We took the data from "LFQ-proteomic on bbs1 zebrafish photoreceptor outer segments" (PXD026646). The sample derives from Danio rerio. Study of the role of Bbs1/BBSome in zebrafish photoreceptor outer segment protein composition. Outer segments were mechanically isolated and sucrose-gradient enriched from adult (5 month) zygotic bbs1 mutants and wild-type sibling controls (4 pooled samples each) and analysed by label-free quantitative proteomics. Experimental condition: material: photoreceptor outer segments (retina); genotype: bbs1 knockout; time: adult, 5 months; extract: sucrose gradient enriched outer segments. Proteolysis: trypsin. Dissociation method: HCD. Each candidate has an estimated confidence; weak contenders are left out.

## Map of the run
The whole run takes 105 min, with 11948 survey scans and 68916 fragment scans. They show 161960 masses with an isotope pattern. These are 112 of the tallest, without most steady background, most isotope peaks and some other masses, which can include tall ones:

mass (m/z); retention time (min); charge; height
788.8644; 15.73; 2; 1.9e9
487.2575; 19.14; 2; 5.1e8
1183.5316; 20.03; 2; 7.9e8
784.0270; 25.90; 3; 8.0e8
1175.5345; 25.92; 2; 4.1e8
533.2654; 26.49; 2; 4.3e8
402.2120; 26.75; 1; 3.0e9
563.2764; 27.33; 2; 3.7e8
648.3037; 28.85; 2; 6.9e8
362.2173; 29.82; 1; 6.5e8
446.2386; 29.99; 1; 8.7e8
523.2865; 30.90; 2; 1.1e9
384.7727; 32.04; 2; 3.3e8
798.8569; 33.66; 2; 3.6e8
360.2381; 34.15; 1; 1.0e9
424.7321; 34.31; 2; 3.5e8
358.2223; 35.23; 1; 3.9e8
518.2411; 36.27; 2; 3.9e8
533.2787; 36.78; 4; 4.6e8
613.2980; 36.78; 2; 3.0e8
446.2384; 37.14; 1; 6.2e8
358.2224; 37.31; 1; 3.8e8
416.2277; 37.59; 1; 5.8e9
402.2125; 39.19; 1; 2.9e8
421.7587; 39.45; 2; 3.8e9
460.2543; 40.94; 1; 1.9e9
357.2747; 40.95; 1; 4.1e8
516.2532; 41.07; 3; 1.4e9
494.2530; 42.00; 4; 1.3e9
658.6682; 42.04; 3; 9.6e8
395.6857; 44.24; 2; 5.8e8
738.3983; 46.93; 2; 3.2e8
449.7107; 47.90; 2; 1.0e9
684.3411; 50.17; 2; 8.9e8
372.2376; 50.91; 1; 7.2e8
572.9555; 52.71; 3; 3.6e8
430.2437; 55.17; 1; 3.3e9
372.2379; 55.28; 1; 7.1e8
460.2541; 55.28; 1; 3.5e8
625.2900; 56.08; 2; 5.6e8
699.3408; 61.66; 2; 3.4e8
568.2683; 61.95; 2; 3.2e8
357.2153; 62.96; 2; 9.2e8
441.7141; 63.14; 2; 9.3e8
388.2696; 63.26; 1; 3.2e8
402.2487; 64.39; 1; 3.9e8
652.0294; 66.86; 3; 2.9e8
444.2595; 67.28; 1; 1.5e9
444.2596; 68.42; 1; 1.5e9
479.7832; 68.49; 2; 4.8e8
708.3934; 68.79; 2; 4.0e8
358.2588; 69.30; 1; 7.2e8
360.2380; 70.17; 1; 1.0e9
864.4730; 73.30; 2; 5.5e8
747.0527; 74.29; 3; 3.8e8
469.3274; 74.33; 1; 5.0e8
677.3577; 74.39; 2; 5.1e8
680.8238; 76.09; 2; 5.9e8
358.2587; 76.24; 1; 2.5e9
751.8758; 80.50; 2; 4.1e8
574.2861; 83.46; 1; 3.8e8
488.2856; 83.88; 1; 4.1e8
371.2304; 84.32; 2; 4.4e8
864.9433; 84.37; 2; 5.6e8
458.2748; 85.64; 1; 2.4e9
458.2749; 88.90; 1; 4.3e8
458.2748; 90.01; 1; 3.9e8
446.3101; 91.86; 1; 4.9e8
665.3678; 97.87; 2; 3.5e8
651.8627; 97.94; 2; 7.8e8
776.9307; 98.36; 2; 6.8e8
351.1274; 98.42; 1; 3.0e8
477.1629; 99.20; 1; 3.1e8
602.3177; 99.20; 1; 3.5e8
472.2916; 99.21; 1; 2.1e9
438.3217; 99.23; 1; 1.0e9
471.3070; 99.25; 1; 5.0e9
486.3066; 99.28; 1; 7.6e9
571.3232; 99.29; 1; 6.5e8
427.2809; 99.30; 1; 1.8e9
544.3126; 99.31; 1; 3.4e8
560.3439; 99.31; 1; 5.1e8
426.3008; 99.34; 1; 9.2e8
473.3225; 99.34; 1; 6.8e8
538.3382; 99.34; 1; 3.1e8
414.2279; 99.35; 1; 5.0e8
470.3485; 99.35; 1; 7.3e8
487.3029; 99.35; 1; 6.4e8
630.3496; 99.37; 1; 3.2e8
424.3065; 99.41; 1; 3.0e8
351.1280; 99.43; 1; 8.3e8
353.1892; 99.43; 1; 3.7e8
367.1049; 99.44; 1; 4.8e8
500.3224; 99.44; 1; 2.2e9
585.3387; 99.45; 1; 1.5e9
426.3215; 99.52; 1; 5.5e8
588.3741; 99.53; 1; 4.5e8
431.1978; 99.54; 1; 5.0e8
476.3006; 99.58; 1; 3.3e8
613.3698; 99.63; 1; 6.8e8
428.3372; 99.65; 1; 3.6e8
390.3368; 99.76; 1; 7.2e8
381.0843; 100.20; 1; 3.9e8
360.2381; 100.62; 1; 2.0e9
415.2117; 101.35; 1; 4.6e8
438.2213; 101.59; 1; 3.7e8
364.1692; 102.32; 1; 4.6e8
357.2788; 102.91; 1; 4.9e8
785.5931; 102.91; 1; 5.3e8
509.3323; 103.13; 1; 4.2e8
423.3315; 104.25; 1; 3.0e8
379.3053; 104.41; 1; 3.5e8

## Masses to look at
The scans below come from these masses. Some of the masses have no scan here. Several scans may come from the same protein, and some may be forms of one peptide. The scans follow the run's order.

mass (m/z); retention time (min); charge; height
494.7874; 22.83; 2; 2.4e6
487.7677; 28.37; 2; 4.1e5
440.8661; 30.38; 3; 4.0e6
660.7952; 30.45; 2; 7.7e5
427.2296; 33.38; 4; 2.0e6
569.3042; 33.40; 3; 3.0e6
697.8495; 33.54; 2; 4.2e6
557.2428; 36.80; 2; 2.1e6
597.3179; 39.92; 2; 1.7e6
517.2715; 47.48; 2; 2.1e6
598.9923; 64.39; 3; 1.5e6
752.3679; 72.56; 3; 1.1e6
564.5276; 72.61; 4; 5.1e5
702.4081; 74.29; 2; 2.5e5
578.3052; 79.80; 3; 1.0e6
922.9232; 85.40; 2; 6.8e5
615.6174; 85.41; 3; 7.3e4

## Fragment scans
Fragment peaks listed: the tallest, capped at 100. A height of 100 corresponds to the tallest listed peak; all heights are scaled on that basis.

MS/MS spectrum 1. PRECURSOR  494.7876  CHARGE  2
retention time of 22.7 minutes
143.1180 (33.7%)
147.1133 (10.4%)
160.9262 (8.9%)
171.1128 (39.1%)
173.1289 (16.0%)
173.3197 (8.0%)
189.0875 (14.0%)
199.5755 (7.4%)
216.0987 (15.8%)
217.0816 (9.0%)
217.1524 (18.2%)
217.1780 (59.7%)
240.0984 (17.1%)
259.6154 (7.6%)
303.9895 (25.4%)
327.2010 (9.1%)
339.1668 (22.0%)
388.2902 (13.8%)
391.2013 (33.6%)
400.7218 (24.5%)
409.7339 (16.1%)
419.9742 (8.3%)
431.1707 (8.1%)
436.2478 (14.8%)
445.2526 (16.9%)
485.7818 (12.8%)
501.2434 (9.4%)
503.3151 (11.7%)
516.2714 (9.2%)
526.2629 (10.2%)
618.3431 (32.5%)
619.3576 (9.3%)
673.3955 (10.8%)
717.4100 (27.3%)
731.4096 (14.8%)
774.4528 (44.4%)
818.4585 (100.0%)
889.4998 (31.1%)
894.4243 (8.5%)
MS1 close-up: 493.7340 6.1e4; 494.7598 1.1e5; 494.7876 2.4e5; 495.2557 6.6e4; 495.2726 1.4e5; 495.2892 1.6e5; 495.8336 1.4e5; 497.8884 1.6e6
Candidates, best first:
#1 VATVDDIKK (prob. 99%)
Protein: DnaJ homolog subfamily C member 5 (dnajc5aa, Q6DGJ0)
Fragment annotation: 818.4585 (y7) | 171.1128 (b2) | 143.1180 (a2) | 618.3431 (y5) | 889.4998 (y8) | 717.4100 (y6) | 400.7218 (y7-H2O^2) | 445.2526 (y8^2) | 409.7339 (y7^2) | 436.2478 (y8-H2O^2) | 388.2902 (y3) | 485.7818 (prec-H2O^2) | 503.3151 (y4) | 147.1133 (y1)

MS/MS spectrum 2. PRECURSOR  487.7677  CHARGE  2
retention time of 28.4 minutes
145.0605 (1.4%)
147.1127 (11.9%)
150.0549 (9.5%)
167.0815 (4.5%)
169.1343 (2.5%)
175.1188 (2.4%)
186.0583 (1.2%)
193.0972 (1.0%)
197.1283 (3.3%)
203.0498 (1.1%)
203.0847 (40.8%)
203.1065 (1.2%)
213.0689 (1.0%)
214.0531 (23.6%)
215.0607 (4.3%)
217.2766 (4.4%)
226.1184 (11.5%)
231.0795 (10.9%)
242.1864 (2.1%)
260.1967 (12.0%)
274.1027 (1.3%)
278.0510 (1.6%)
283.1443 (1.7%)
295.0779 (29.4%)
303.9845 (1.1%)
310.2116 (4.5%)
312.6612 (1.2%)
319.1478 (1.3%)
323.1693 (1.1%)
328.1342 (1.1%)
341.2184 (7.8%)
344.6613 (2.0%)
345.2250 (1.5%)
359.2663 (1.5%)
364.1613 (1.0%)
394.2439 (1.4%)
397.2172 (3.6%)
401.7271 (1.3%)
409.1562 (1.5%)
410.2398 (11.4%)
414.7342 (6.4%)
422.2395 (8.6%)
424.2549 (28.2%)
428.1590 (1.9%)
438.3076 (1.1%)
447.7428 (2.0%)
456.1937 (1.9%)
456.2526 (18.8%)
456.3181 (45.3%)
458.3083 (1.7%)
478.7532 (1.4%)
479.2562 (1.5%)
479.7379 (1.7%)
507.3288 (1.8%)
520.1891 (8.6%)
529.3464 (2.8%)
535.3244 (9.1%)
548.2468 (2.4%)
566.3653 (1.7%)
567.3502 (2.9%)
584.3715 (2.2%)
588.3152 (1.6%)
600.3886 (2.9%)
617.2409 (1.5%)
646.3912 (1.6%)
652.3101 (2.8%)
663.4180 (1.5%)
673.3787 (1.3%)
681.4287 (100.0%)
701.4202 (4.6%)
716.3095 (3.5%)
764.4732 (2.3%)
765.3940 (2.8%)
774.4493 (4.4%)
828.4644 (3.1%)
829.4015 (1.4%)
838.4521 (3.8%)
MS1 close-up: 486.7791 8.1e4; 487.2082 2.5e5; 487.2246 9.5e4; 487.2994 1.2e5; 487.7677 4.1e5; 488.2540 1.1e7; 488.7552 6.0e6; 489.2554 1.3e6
Candidates, best first:
#1 SGETAAIVAR (prob. 90%)
Protein: Adhesion G protein-coupled receptor L3 (adgrl3.1, A0A2R8QM07)
Fragment annotation: 600.3886 (y6) | 529.3464 (y5) | 175.1188 (y1) | 458.3083 (y4) | 345.2250 (y3) | 479.2562 (prec-NH3^2) | 145.0605 (b2) | 274.1027 (b3)

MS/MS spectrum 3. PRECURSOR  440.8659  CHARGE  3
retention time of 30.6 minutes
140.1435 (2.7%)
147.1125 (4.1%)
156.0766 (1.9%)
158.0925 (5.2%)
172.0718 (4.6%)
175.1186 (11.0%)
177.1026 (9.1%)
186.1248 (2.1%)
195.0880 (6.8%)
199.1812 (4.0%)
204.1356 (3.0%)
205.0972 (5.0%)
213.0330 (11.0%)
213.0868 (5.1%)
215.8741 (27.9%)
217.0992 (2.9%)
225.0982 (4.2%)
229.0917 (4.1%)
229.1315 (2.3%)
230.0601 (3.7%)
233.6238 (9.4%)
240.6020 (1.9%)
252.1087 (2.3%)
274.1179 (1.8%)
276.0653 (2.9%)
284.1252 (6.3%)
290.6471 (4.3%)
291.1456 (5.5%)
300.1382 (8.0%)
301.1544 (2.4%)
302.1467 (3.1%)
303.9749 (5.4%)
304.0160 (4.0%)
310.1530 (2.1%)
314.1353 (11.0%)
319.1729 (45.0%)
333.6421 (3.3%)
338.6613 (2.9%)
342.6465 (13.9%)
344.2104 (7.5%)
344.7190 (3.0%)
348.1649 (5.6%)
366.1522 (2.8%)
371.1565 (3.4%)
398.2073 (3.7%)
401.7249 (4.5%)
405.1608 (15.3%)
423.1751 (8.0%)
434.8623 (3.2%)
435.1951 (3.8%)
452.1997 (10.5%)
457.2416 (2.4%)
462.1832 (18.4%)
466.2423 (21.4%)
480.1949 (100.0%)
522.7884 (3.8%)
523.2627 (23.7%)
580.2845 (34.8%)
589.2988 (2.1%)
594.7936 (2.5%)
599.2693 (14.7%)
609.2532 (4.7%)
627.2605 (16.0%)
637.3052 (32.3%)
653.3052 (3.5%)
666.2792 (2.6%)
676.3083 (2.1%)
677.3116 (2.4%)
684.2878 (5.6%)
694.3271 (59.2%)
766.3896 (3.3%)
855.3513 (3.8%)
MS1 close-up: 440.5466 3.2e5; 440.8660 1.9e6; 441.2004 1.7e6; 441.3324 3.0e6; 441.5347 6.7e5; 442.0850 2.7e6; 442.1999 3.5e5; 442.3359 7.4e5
Candidates, best first:
#1 HGGGGGGFGGGGFGSR (prob. 99%)
Protein: Keratin, type II cytoskeletal 2 epidermal (KRT2, P35908, Homo sapiens) (or a close relative), a common contaminant
Fragment annotation: 480.1949 (b7) | 694.3271 (y8) | 319.1729 (y3) | 580.2845 (y6) | 637.3052 (y7) | 523.2627 (y5) | 466.2423 (y4) | 462.1832 (b7-H2O) | 627.2605 (b8) | 405.1608 (b6-H2O) | 599.2693 (a8) | 342.6465 (b9^2) | 175.1186 (y1) | 314.1353 (b8^2) | 452.1997 (a7) | 233.6238 (y4^2) | 177.1026 (int(GF-CO)) | 423.1751 (b6) | 195.0880 (b2) | 684.2878 (b9) | 158.0925 (y1-NH3) | 205.0972 (int(GF)) | 609.2532 (b8-H2O) | 172.0718 (int(GGG)) | 290.6471 (y6^2) | 229.0917 (int(GGGG)) | 435.1951 (prec-NH3^3) | 855.3513 (b12) | 371.1565 (b10^2) | 333.6421 (b9-H2O^2) | 434.8623 (prec-H2O^3) | 302.1467 (y3-NH3) | 338.6613 (y8-H2O^2) | 366.1522 (b5) | 666.2792 (b9-H2O) | 252.1087 (b3) | 310.1530 (y7-H2O^2) | 240.6020 (b7^2)

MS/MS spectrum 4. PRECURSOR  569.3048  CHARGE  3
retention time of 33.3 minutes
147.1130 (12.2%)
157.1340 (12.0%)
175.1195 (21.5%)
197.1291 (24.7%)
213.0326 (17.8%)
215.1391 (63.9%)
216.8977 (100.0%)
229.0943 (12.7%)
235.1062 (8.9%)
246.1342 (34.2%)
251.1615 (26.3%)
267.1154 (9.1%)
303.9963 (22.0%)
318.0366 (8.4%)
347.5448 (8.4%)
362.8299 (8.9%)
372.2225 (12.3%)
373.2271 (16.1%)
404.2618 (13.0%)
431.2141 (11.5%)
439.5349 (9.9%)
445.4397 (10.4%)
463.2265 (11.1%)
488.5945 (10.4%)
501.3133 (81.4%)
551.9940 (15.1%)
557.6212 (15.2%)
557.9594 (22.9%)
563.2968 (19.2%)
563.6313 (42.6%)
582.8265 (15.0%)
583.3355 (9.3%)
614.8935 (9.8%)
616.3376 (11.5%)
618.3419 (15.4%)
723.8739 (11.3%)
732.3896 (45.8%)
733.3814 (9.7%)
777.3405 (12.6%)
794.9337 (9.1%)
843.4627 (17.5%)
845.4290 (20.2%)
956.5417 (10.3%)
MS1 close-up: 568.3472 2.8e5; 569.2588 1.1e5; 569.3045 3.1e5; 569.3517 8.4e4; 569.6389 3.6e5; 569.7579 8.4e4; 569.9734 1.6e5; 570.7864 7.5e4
Candidates, best first:
#1 EINNAHAILNDPTKR (prob. 99%)
Protein: DnaJ homolog subfamily C member 5 (dnajc5aa, Q6DGJ0)
Fragment annotation: 501.3133 (y4) | 215.1391 (a2) | 732.3896 (y13^2) | 563.6313 (prec-NH3^3) | 251.1615 (y4^2) | 175.1195 (y1) | 845.4290 (b8-H2O) | 563.2968 (prec-H2O^3) | 843.4627 (y7) | 618.3419 (y11^2) | 582.8265 (y10^2) | 404.2618 (y3) | 229.0943 (int(NN)) | 616.3376 (y5) | 723.8739 (y13-NH3^2) | 488.5945 (y13^3) | 956.5417 (y8)

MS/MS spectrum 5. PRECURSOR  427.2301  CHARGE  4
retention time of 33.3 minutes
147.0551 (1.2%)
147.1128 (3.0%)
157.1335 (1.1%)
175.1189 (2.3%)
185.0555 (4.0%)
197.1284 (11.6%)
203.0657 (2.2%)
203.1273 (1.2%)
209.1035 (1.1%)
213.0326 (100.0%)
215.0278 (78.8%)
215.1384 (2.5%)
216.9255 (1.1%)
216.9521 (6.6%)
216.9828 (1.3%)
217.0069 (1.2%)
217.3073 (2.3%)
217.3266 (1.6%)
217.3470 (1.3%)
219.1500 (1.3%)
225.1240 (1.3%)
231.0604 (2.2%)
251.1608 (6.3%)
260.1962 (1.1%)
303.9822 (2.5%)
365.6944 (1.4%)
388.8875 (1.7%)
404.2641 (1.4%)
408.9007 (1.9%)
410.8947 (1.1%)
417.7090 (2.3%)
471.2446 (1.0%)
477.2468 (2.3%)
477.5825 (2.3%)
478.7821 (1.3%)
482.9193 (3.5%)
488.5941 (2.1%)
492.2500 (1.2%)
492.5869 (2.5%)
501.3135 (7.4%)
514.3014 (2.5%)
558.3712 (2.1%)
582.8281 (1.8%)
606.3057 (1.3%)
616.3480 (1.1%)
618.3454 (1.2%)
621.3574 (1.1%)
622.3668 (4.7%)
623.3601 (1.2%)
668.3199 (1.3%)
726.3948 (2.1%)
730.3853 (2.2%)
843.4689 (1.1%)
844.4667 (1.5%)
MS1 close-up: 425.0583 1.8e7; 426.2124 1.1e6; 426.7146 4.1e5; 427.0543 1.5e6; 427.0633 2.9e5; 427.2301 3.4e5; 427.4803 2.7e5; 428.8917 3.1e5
Same neutral mass as scan 4, in a different charge state and at about the same time. Recurring here: scan 4's y3, y4, y4^2, y5, y7, y10^2, y11^2 and y13^3.
Candidates, best first:
#1 EINNAHAILNDPTKR (prob. 90%)
Protein: DnaJ homolog subfamily C member 5 (dnajc5aa, Q6DGJ0)
Fragment annotation: 501.3135 (y4) | 251.1608 (y4^2) | 215.1384 (a2) | 514.3014 (y9^2) | 175.1189 (y1) | 730.3853 (y6) | 488.5941 (y13^3) | 582.8281 (y10^2) | 388.8875 (y10^3) | 365.6944 (y6^2) | 404.2641 (y3) | 478.7821 (y8^2) | 225.1240 (b2-H2O) | 618.3454 (y11^2) | 616.3480 (y5) | 843.4689 (y7)

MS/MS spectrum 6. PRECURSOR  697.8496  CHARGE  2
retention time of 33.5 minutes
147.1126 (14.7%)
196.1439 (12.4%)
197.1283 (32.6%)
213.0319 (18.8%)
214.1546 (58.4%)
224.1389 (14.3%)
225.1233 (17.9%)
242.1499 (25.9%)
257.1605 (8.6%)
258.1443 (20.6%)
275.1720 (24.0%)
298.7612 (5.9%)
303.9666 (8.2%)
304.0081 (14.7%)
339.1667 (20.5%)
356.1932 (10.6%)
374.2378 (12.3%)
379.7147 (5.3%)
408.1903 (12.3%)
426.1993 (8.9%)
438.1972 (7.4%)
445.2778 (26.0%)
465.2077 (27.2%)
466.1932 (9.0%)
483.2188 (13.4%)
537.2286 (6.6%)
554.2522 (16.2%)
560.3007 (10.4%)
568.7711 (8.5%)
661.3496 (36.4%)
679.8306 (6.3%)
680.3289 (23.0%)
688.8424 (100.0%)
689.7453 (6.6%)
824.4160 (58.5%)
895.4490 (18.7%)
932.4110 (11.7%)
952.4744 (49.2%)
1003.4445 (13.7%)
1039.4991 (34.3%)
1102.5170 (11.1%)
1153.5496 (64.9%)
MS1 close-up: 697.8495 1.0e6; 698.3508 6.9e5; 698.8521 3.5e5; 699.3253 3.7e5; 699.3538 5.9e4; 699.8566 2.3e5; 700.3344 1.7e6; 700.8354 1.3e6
Candidates, best first:
#1 QLNSGAYTDAVQK (prob. 99%)
Protein: Palmitoyl-protein thioesterase 1 (ppt1, F1R8J6)
Fragment annotation: 688.8424 (prec-H2O^2) | 1153.5496 (y11) | 824.4160 (y7) | 214.1546 (a2) | 952.4744 (y9) | 661.3496 (y6) | 1039.4991 (y10) | 445.2778 (y4) | 242.1499 (b2) | 275.1720 (y2) | 258.1443 (y2-NH3) | 339.1667 (b3-NH3) | 895.4490 (y8) | 225.1233 (b2-NH3) | 554.2522 (b6-NH3) | 147.1126 (y1) | 224.1389 (b2-H2O) | 1003.4445 (b10-H2O) | 483.2188 (b5-NH3) | 374.2378 (y3) | 932.4110 (b9-H2O) | 1102.5170 (b11-H2O) | 356.1932 (b3) | 560.3007 (y5) | 426.1993 (b4-NH3) | 257.1605 (y2-H2O) | 568.7711 (y11-NH3^2)

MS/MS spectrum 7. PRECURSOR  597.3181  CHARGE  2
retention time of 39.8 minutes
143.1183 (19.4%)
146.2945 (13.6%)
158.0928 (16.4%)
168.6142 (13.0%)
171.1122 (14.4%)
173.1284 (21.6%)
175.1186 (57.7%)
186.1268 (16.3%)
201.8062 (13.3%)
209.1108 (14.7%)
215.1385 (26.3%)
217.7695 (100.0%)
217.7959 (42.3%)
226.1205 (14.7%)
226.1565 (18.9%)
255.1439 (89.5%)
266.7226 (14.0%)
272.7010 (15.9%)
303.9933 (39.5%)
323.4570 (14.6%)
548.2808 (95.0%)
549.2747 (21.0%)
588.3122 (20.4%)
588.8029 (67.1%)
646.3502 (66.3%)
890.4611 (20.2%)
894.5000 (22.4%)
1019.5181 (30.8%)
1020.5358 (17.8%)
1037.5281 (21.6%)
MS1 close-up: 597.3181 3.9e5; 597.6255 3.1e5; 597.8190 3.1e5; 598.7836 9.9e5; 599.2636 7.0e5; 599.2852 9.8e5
Candidates, best first:
#1 RYLDGLTAER (prob. 75%)
Protein: Keratin, type II cytoskeletal 2 epidermal (KRT2, P35908, Homo sapiens) (or a close relative), a common contaminant, if the peptide is right
Fragment annotation: 548.2808 (b4) | 588.8029 (prec-NH3^2) | 646.3502 (y6) | 175.1186 (y1) | 1019.5181 (b9) | 215.1385 (int(LT)) | 1037.5281 (y9) | 588.3122 (prec-H2O^2) | 890.4611 (b8) | 143.1183 (int(GL-CO)) | 158.0928 (y1-NH3) | 171.1122 (int(GL))

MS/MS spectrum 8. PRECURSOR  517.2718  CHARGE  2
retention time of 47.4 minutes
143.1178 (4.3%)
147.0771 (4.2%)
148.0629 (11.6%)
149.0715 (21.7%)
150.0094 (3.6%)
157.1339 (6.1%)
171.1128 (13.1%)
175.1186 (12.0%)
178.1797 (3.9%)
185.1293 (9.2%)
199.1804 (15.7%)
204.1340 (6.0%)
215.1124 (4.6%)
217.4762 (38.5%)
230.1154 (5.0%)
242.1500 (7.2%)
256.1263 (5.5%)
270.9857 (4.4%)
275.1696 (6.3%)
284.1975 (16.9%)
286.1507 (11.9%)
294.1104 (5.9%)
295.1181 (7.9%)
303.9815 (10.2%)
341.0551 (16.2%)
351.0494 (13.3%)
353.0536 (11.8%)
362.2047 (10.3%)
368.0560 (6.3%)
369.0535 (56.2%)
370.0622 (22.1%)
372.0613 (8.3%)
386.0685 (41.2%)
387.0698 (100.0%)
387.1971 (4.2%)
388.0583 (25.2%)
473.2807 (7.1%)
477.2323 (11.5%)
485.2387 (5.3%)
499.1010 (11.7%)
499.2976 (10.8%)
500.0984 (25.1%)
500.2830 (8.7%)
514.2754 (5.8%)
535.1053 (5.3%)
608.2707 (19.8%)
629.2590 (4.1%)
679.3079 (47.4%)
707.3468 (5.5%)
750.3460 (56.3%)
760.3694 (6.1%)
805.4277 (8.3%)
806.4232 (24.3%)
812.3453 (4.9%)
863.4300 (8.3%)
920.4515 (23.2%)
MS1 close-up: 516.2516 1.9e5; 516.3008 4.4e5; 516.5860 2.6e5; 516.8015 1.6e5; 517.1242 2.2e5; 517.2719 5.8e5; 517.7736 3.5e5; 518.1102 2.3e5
Candidates, best first:
#1 LGLAAMDSAGK (prob. 99%)
Protein: Palmitoyl-protein thioesterase 1 (ppt1, F1R8J6)
Fragment annotation: 750.3460 (y8) | 679.3079 (y7) | 920.4515 (y10) | 608.2707 (y6) | 284.1975 (b3) | 171.1128 (b2) | 477.2323 (y5) | 362.2047 (y4) | 863.4300 (y9) | 242.1500 (int(GLA)) | 275.1696 (y3) | 204.1340 (y2) | 230.1154 (y5-H2O^2) | 143.1178 (a2)

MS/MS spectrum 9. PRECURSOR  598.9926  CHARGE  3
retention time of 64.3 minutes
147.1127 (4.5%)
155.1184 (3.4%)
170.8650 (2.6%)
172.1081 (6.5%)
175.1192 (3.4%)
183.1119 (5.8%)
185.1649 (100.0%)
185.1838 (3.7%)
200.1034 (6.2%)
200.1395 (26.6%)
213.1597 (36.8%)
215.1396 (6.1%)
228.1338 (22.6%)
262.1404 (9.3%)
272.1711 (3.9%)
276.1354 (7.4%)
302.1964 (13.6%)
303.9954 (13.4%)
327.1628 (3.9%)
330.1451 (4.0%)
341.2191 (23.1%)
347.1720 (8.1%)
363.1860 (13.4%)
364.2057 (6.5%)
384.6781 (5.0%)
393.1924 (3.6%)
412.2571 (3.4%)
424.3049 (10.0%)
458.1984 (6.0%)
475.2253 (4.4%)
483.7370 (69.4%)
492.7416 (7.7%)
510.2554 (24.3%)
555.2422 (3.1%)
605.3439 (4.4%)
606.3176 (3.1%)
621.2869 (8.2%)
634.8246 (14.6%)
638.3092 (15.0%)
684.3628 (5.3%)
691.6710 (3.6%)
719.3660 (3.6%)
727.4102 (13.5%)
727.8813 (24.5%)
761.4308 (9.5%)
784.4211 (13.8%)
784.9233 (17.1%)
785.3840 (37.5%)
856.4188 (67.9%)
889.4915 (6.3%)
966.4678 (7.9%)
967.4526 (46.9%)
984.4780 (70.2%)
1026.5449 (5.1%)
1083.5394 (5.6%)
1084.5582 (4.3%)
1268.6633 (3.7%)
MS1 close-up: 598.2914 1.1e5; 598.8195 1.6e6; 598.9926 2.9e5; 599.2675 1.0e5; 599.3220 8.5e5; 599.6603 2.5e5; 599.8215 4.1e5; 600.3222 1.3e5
Candidates, best first:
#1 NLISVGGQHQGVYGLPR (prob. 99%)
Protein: Palmitoyl-protein thioesterase 1 (ppt1, F1R8J6)
Fragment annotation: 200.1395 (a2) | 727.8813 (y14^2) | 341.2191 (b3) | 228.1338 (b2) | 784.9233 (y15^2 iso1) | 634.8246 (y12^2) | 784.4211 (y15^2) | 761.4308 (y7) | 889.4915 (y8) | 684.3628 (y13^2) | 1026.5449 (y9) | 605.3439 (y5) | 272.1711 (y2) | 1268.6633 (y12) | 719.3660 (y14-NH3^2) | 175.1192 (y1) | 606.3176 (y11^2)
Likely also present: LVQAFQFTDK, 2+, precursor 598.82. Ions: 147.1127 (y1) | 213.1597 (b2) | 262.1404 (y2) | 363.1860 (y3) | 412.2571 (b4) | 510.2554 (y4) | 785.3840 (y6) | 856.4188 (y7) | 984.4780 (y8)

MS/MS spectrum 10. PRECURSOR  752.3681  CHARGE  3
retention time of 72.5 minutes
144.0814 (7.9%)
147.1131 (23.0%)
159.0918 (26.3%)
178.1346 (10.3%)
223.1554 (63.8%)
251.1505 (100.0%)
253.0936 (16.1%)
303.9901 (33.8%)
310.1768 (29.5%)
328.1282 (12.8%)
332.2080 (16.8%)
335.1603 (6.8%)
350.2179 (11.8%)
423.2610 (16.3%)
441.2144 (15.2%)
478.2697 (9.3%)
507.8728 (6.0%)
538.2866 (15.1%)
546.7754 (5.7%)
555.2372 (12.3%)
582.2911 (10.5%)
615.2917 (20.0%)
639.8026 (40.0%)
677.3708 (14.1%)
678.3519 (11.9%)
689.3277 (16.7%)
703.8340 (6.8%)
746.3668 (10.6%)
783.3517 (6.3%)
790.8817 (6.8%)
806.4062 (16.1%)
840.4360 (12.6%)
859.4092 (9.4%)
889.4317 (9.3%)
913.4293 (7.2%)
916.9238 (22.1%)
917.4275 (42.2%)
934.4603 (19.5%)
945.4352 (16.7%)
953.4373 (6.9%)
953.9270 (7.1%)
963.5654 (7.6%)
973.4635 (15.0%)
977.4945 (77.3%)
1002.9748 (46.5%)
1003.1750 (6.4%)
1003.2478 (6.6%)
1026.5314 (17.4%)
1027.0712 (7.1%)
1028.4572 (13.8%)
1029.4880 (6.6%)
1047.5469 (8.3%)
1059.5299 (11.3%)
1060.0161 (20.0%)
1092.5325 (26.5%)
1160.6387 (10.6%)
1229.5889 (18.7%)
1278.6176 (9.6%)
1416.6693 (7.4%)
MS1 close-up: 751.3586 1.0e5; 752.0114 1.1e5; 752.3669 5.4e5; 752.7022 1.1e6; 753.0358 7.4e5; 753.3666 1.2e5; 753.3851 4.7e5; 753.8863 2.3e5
Candidates, best first:
#1 HLVQAQYWHDPLNDDLYK (prob. 99%)
Protein: Palmitoyl-protein thioesterase 1 (ppt1, F1R8J6)
Fragment annotation: 251.1505 (b2) | 977.4945 (y8) | 223.1554 (a2) | 1002.9748 (y16^2) | 917.4275 (b15^2 iso1) | 639.8026 (b10^2) | 310.1768 (y2) | 1092.5325 (y9) | 159.0918 (imm(W)) | 147.1131 (y1) | 916.9238 (b15^2) | 615.2917 (y10^2) | 1229.5889 (y10) | 1026.5314 (b8) | 332.2080 (b3-H2O) | 423.2610 (y3) | 253.0936 (int(HD)) | 538.2866 (y4) | 973.4635 (b16^2) | 677.3708 (b6) | 840.4360 (b7) | 555.2372 (int(PLNDD)) | 350.2179 (b3) | 1059.5299 (y17^2) | 746.3668 (prec-H2O^3) | 582.2911 (b9^2) | 1278.6176 (b10) | 859.4092 (b14^2) | 953.4373 (y15^2)

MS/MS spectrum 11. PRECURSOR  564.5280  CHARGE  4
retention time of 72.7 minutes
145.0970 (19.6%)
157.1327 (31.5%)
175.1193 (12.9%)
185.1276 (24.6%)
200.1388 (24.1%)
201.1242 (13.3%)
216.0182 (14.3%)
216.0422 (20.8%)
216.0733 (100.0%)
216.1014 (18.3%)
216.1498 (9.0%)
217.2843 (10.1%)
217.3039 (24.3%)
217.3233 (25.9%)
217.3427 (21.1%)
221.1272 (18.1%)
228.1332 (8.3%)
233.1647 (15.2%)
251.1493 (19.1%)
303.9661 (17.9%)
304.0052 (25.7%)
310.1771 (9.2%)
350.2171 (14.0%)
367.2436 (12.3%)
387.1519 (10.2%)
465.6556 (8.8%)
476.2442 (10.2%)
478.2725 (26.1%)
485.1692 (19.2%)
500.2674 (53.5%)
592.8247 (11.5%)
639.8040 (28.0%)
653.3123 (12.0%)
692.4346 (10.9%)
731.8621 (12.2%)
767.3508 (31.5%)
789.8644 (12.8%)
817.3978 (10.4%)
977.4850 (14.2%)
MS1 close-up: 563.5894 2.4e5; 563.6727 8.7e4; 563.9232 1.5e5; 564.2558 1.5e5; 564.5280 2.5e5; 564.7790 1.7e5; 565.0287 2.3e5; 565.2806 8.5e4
Same neutral mass as scan 10, in a different charge state and at about the same time. The peaks in common include scan 10's b2, b3, b10^2, y2 and y8.
Candidates, best first:
#1 HLVQAQYWHDPLNDDLYK (prob. 90%)
Protein: Palmitoyl-protein thioesterase 1 (ppt1, F1R8J6)
Fragment annotation: 767.3508 (y6) | 639.8040 (b10^2) | 478.2725 (b4) | 251.1493 (b2) | 977.4850 (y8) | 350.2171 (b3) | 789.8644 (y12^2) | 653.3123 (y5) | 310.1771 (y2)

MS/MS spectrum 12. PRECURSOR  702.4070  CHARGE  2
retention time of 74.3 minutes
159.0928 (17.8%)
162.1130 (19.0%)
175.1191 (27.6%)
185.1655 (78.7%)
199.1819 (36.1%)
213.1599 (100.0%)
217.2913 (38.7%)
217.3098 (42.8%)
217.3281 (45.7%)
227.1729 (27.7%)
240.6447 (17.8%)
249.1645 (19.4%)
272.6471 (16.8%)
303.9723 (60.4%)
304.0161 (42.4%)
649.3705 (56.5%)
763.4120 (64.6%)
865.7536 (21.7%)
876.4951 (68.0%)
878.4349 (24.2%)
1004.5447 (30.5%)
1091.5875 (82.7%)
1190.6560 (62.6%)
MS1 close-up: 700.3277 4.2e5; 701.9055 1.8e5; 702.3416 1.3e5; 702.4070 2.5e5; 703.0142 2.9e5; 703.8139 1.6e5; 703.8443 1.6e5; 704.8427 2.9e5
Candidates, best first:
#1 IVVSQLNPYTLR via the M+1 peak (prob. 99%)
Protein: Adhesion G protein-coupled receptor L3 (adgrl3.1, A0A2R8QM07)
Fragment annotation: 213.1599 (b2) | 1091.5875 (y9) | 185.1655 (a2) | 876.4951 (y7) | 763.4120 (y6) | 1190.6560 (y10) | 649.3705 (y5) | 175.1191 (y1)

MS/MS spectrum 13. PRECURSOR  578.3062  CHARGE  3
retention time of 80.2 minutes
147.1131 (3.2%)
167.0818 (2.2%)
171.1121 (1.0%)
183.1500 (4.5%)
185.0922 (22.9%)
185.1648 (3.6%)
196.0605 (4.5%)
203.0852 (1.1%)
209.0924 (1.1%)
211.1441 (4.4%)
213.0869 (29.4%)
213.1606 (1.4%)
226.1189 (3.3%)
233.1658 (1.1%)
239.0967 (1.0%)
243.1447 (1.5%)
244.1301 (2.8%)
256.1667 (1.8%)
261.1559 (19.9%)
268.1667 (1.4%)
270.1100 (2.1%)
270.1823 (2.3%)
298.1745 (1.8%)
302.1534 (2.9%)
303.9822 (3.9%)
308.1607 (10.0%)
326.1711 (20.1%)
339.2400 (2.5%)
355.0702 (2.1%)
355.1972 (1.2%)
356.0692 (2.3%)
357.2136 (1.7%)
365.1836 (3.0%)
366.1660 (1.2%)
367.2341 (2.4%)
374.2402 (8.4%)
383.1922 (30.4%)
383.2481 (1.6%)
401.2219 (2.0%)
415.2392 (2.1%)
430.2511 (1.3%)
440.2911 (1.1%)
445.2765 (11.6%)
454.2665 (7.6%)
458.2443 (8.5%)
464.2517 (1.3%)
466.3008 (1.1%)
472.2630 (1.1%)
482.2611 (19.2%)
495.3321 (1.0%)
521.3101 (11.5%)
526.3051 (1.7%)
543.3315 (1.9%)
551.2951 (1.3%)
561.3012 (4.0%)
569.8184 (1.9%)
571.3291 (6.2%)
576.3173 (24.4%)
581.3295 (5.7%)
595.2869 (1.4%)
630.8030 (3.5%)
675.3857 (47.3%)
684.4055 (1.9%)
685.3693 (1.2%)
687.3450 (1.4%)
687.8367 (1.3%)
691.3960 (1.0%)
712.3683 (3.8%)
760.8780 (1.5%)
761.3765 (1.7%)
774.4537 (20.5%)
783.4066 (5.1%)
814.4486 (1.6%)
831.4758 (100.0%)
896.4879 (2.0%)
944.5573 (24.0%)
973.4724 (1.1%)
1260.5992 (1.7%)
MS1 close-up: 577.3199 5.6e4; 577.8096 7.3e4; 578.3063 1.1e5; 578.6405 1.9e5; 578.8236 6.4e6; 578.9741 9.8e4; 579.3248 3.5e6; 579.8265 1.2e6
Candidates, best first:
#1 LVFLASEGDHLQFTR (prob. 90%)
Protein: Palmitoyl-protein thioesterase 1 (ppt1, F1R8J6)
Fragment annotation: 185.1648 (a2) | 630.8030 (y11^2) | 401.2219 (y6^2) | 1260.5992 (y11) | 761.3765 (y13^2 iso1) | 760.8780 (y13^2) | 687.3450 (y12^2) | 213.1606 (b2) | 595.2869 (y10^2) | 551.2951 (y4)
Likely also present: DPLGVVMAINK, 2+, precursor 578.82. Ions: 147.1131 (y1) | 213.0869 (b2) | 261.1559 (y2) | 326.1711 (b3) | 374.2402 (y3) | 383.1922 (b4) | 445.2765 (y4) | 482.2611 (b5) | 576.3173 (y5) | 581.3295 (b6) | 675.3857 (y6) | 712.3683 (b7) | 774.4537 (y7) | 783.4066 (b8) | 831.4758 (y8) | 896.4879 (b9) | 944.5573 (y9)

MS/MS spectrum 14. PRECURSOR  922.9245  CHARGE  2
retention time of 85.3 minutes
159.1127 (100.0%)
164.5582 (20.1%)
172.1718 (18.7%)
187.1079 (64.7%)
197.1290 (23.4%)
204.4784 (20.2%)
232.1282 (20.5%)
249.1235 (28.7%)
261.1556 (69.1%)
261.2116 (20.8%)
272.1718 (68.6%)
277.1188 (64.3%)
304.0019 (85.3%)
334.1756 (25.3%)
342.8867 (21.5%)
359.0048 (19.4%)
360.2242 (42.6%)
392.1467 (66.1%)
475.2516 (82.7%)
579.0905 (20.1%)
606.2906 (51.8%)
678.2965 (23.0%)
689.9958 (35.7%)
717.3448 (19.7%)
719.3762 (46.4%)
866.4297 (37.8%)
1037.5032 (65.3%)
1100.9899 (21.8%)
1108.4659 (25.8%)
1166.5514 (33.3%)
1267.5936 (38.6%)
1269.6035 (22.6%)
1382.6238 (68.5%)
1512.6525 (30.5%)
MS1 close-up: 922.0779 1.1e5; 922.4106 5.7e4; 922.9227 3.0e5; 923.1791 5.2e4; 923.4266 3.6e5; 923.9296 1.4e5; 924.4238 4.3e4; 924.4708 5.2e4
Candidates, best first:
#1 SVFEDTENGFLMDVNK (prob. 99%)
Protein: Palmitoyl-protein thioesterase 1 (ppt1, F1R8J6)
Fragment annotation: 159.1127 (a2) | 475.2516 (y4) | 261.1556 (y2) | 1382.6238 (y12) | 392.1467 (int(FED)) | 1037.5032 (y9) | 187.1079 (b2) | 277.1188 (int(FE)) | 606.2906 (y5) | 719.3762 (y6) | 360.2242 (y3) | 1267.5936 (y11) | 1166.5514 (y10) | 249.1235 (int(FE-CO)) | 1108.4659 (b10-H2O) | 334.1756 (b3)

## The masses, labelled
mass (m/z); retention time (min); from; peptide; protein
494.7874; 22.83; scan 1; VATVDDIKK; dnajc5aa
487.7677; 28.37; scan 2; SGETAAIVAR; adgrl3.1
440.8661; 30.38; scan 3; HGGGGGGFGGGGFGSR; KRT2 of Homo sapiens (or a close relative), a contaminant
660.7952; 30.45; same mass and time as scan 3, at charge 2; HGGGGGGFGGGGFGSR; KRT2 of Homo sapiens (or a close relative), a contaminant
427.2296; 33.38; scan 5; EINNAHAILNDPTKR; dnajc5aa
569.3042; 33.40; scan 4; EINNAHAILNDPTKR; dnajc5aa
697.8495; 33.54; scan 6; QLNSGAYTDAVQK; ppt1
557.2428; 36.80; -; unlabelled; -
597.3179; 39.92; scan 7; RYLDGLTAER (uncertain); KRT2 of Homo sapiens (or a close relative), a contaminant, if the peptide is right
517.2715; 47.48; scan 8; LGLAAMDSAGK; ppt1
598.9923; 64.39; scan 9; NLISVGGQHQGVYGLPR; ppt1
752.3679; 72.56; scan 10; HLVQAQYWHDPLNDDLYK; ppt1
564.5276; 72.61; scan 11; HLVQAQYWHDPLNDDLYK; ppt1
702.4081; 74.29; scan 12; IVVSQLNPYTLR via the M+1 peak; adgrl3.1
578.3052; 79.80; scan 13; LVFLASEGDHLQFTR; ppt1
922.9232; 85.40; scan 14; SVFEDTENGFLMDVNK; ppt1
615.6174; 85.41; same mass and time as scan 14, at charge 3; SVFEDTENGFLMDVNK; ppt1

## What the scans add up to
- Scans 1, 4 and 5: 2 peptides of DnaJ homolog subfamily C member 5 (dnajc5aa, Q6DGJ0). These scans cover residues 26-34 and 60-74 of its 202 residues.
- Scans 2 and 12: 2 peptides of Adhesion G protein-coupled receptor L3 (adgrl3.1, A0A2R8QM07). These scans cover residues 308-319 and 558-567 of its 1540 residues.
- Scans 6, 8, 9, 10, 11, 13 and 14: 6 peptides of Palmitoyl-protein thioesterase 1 (ppt1, F1R8J6). These scans cover residues 72-87, 132-148, 163-193 and 266-291 of its 303 residues.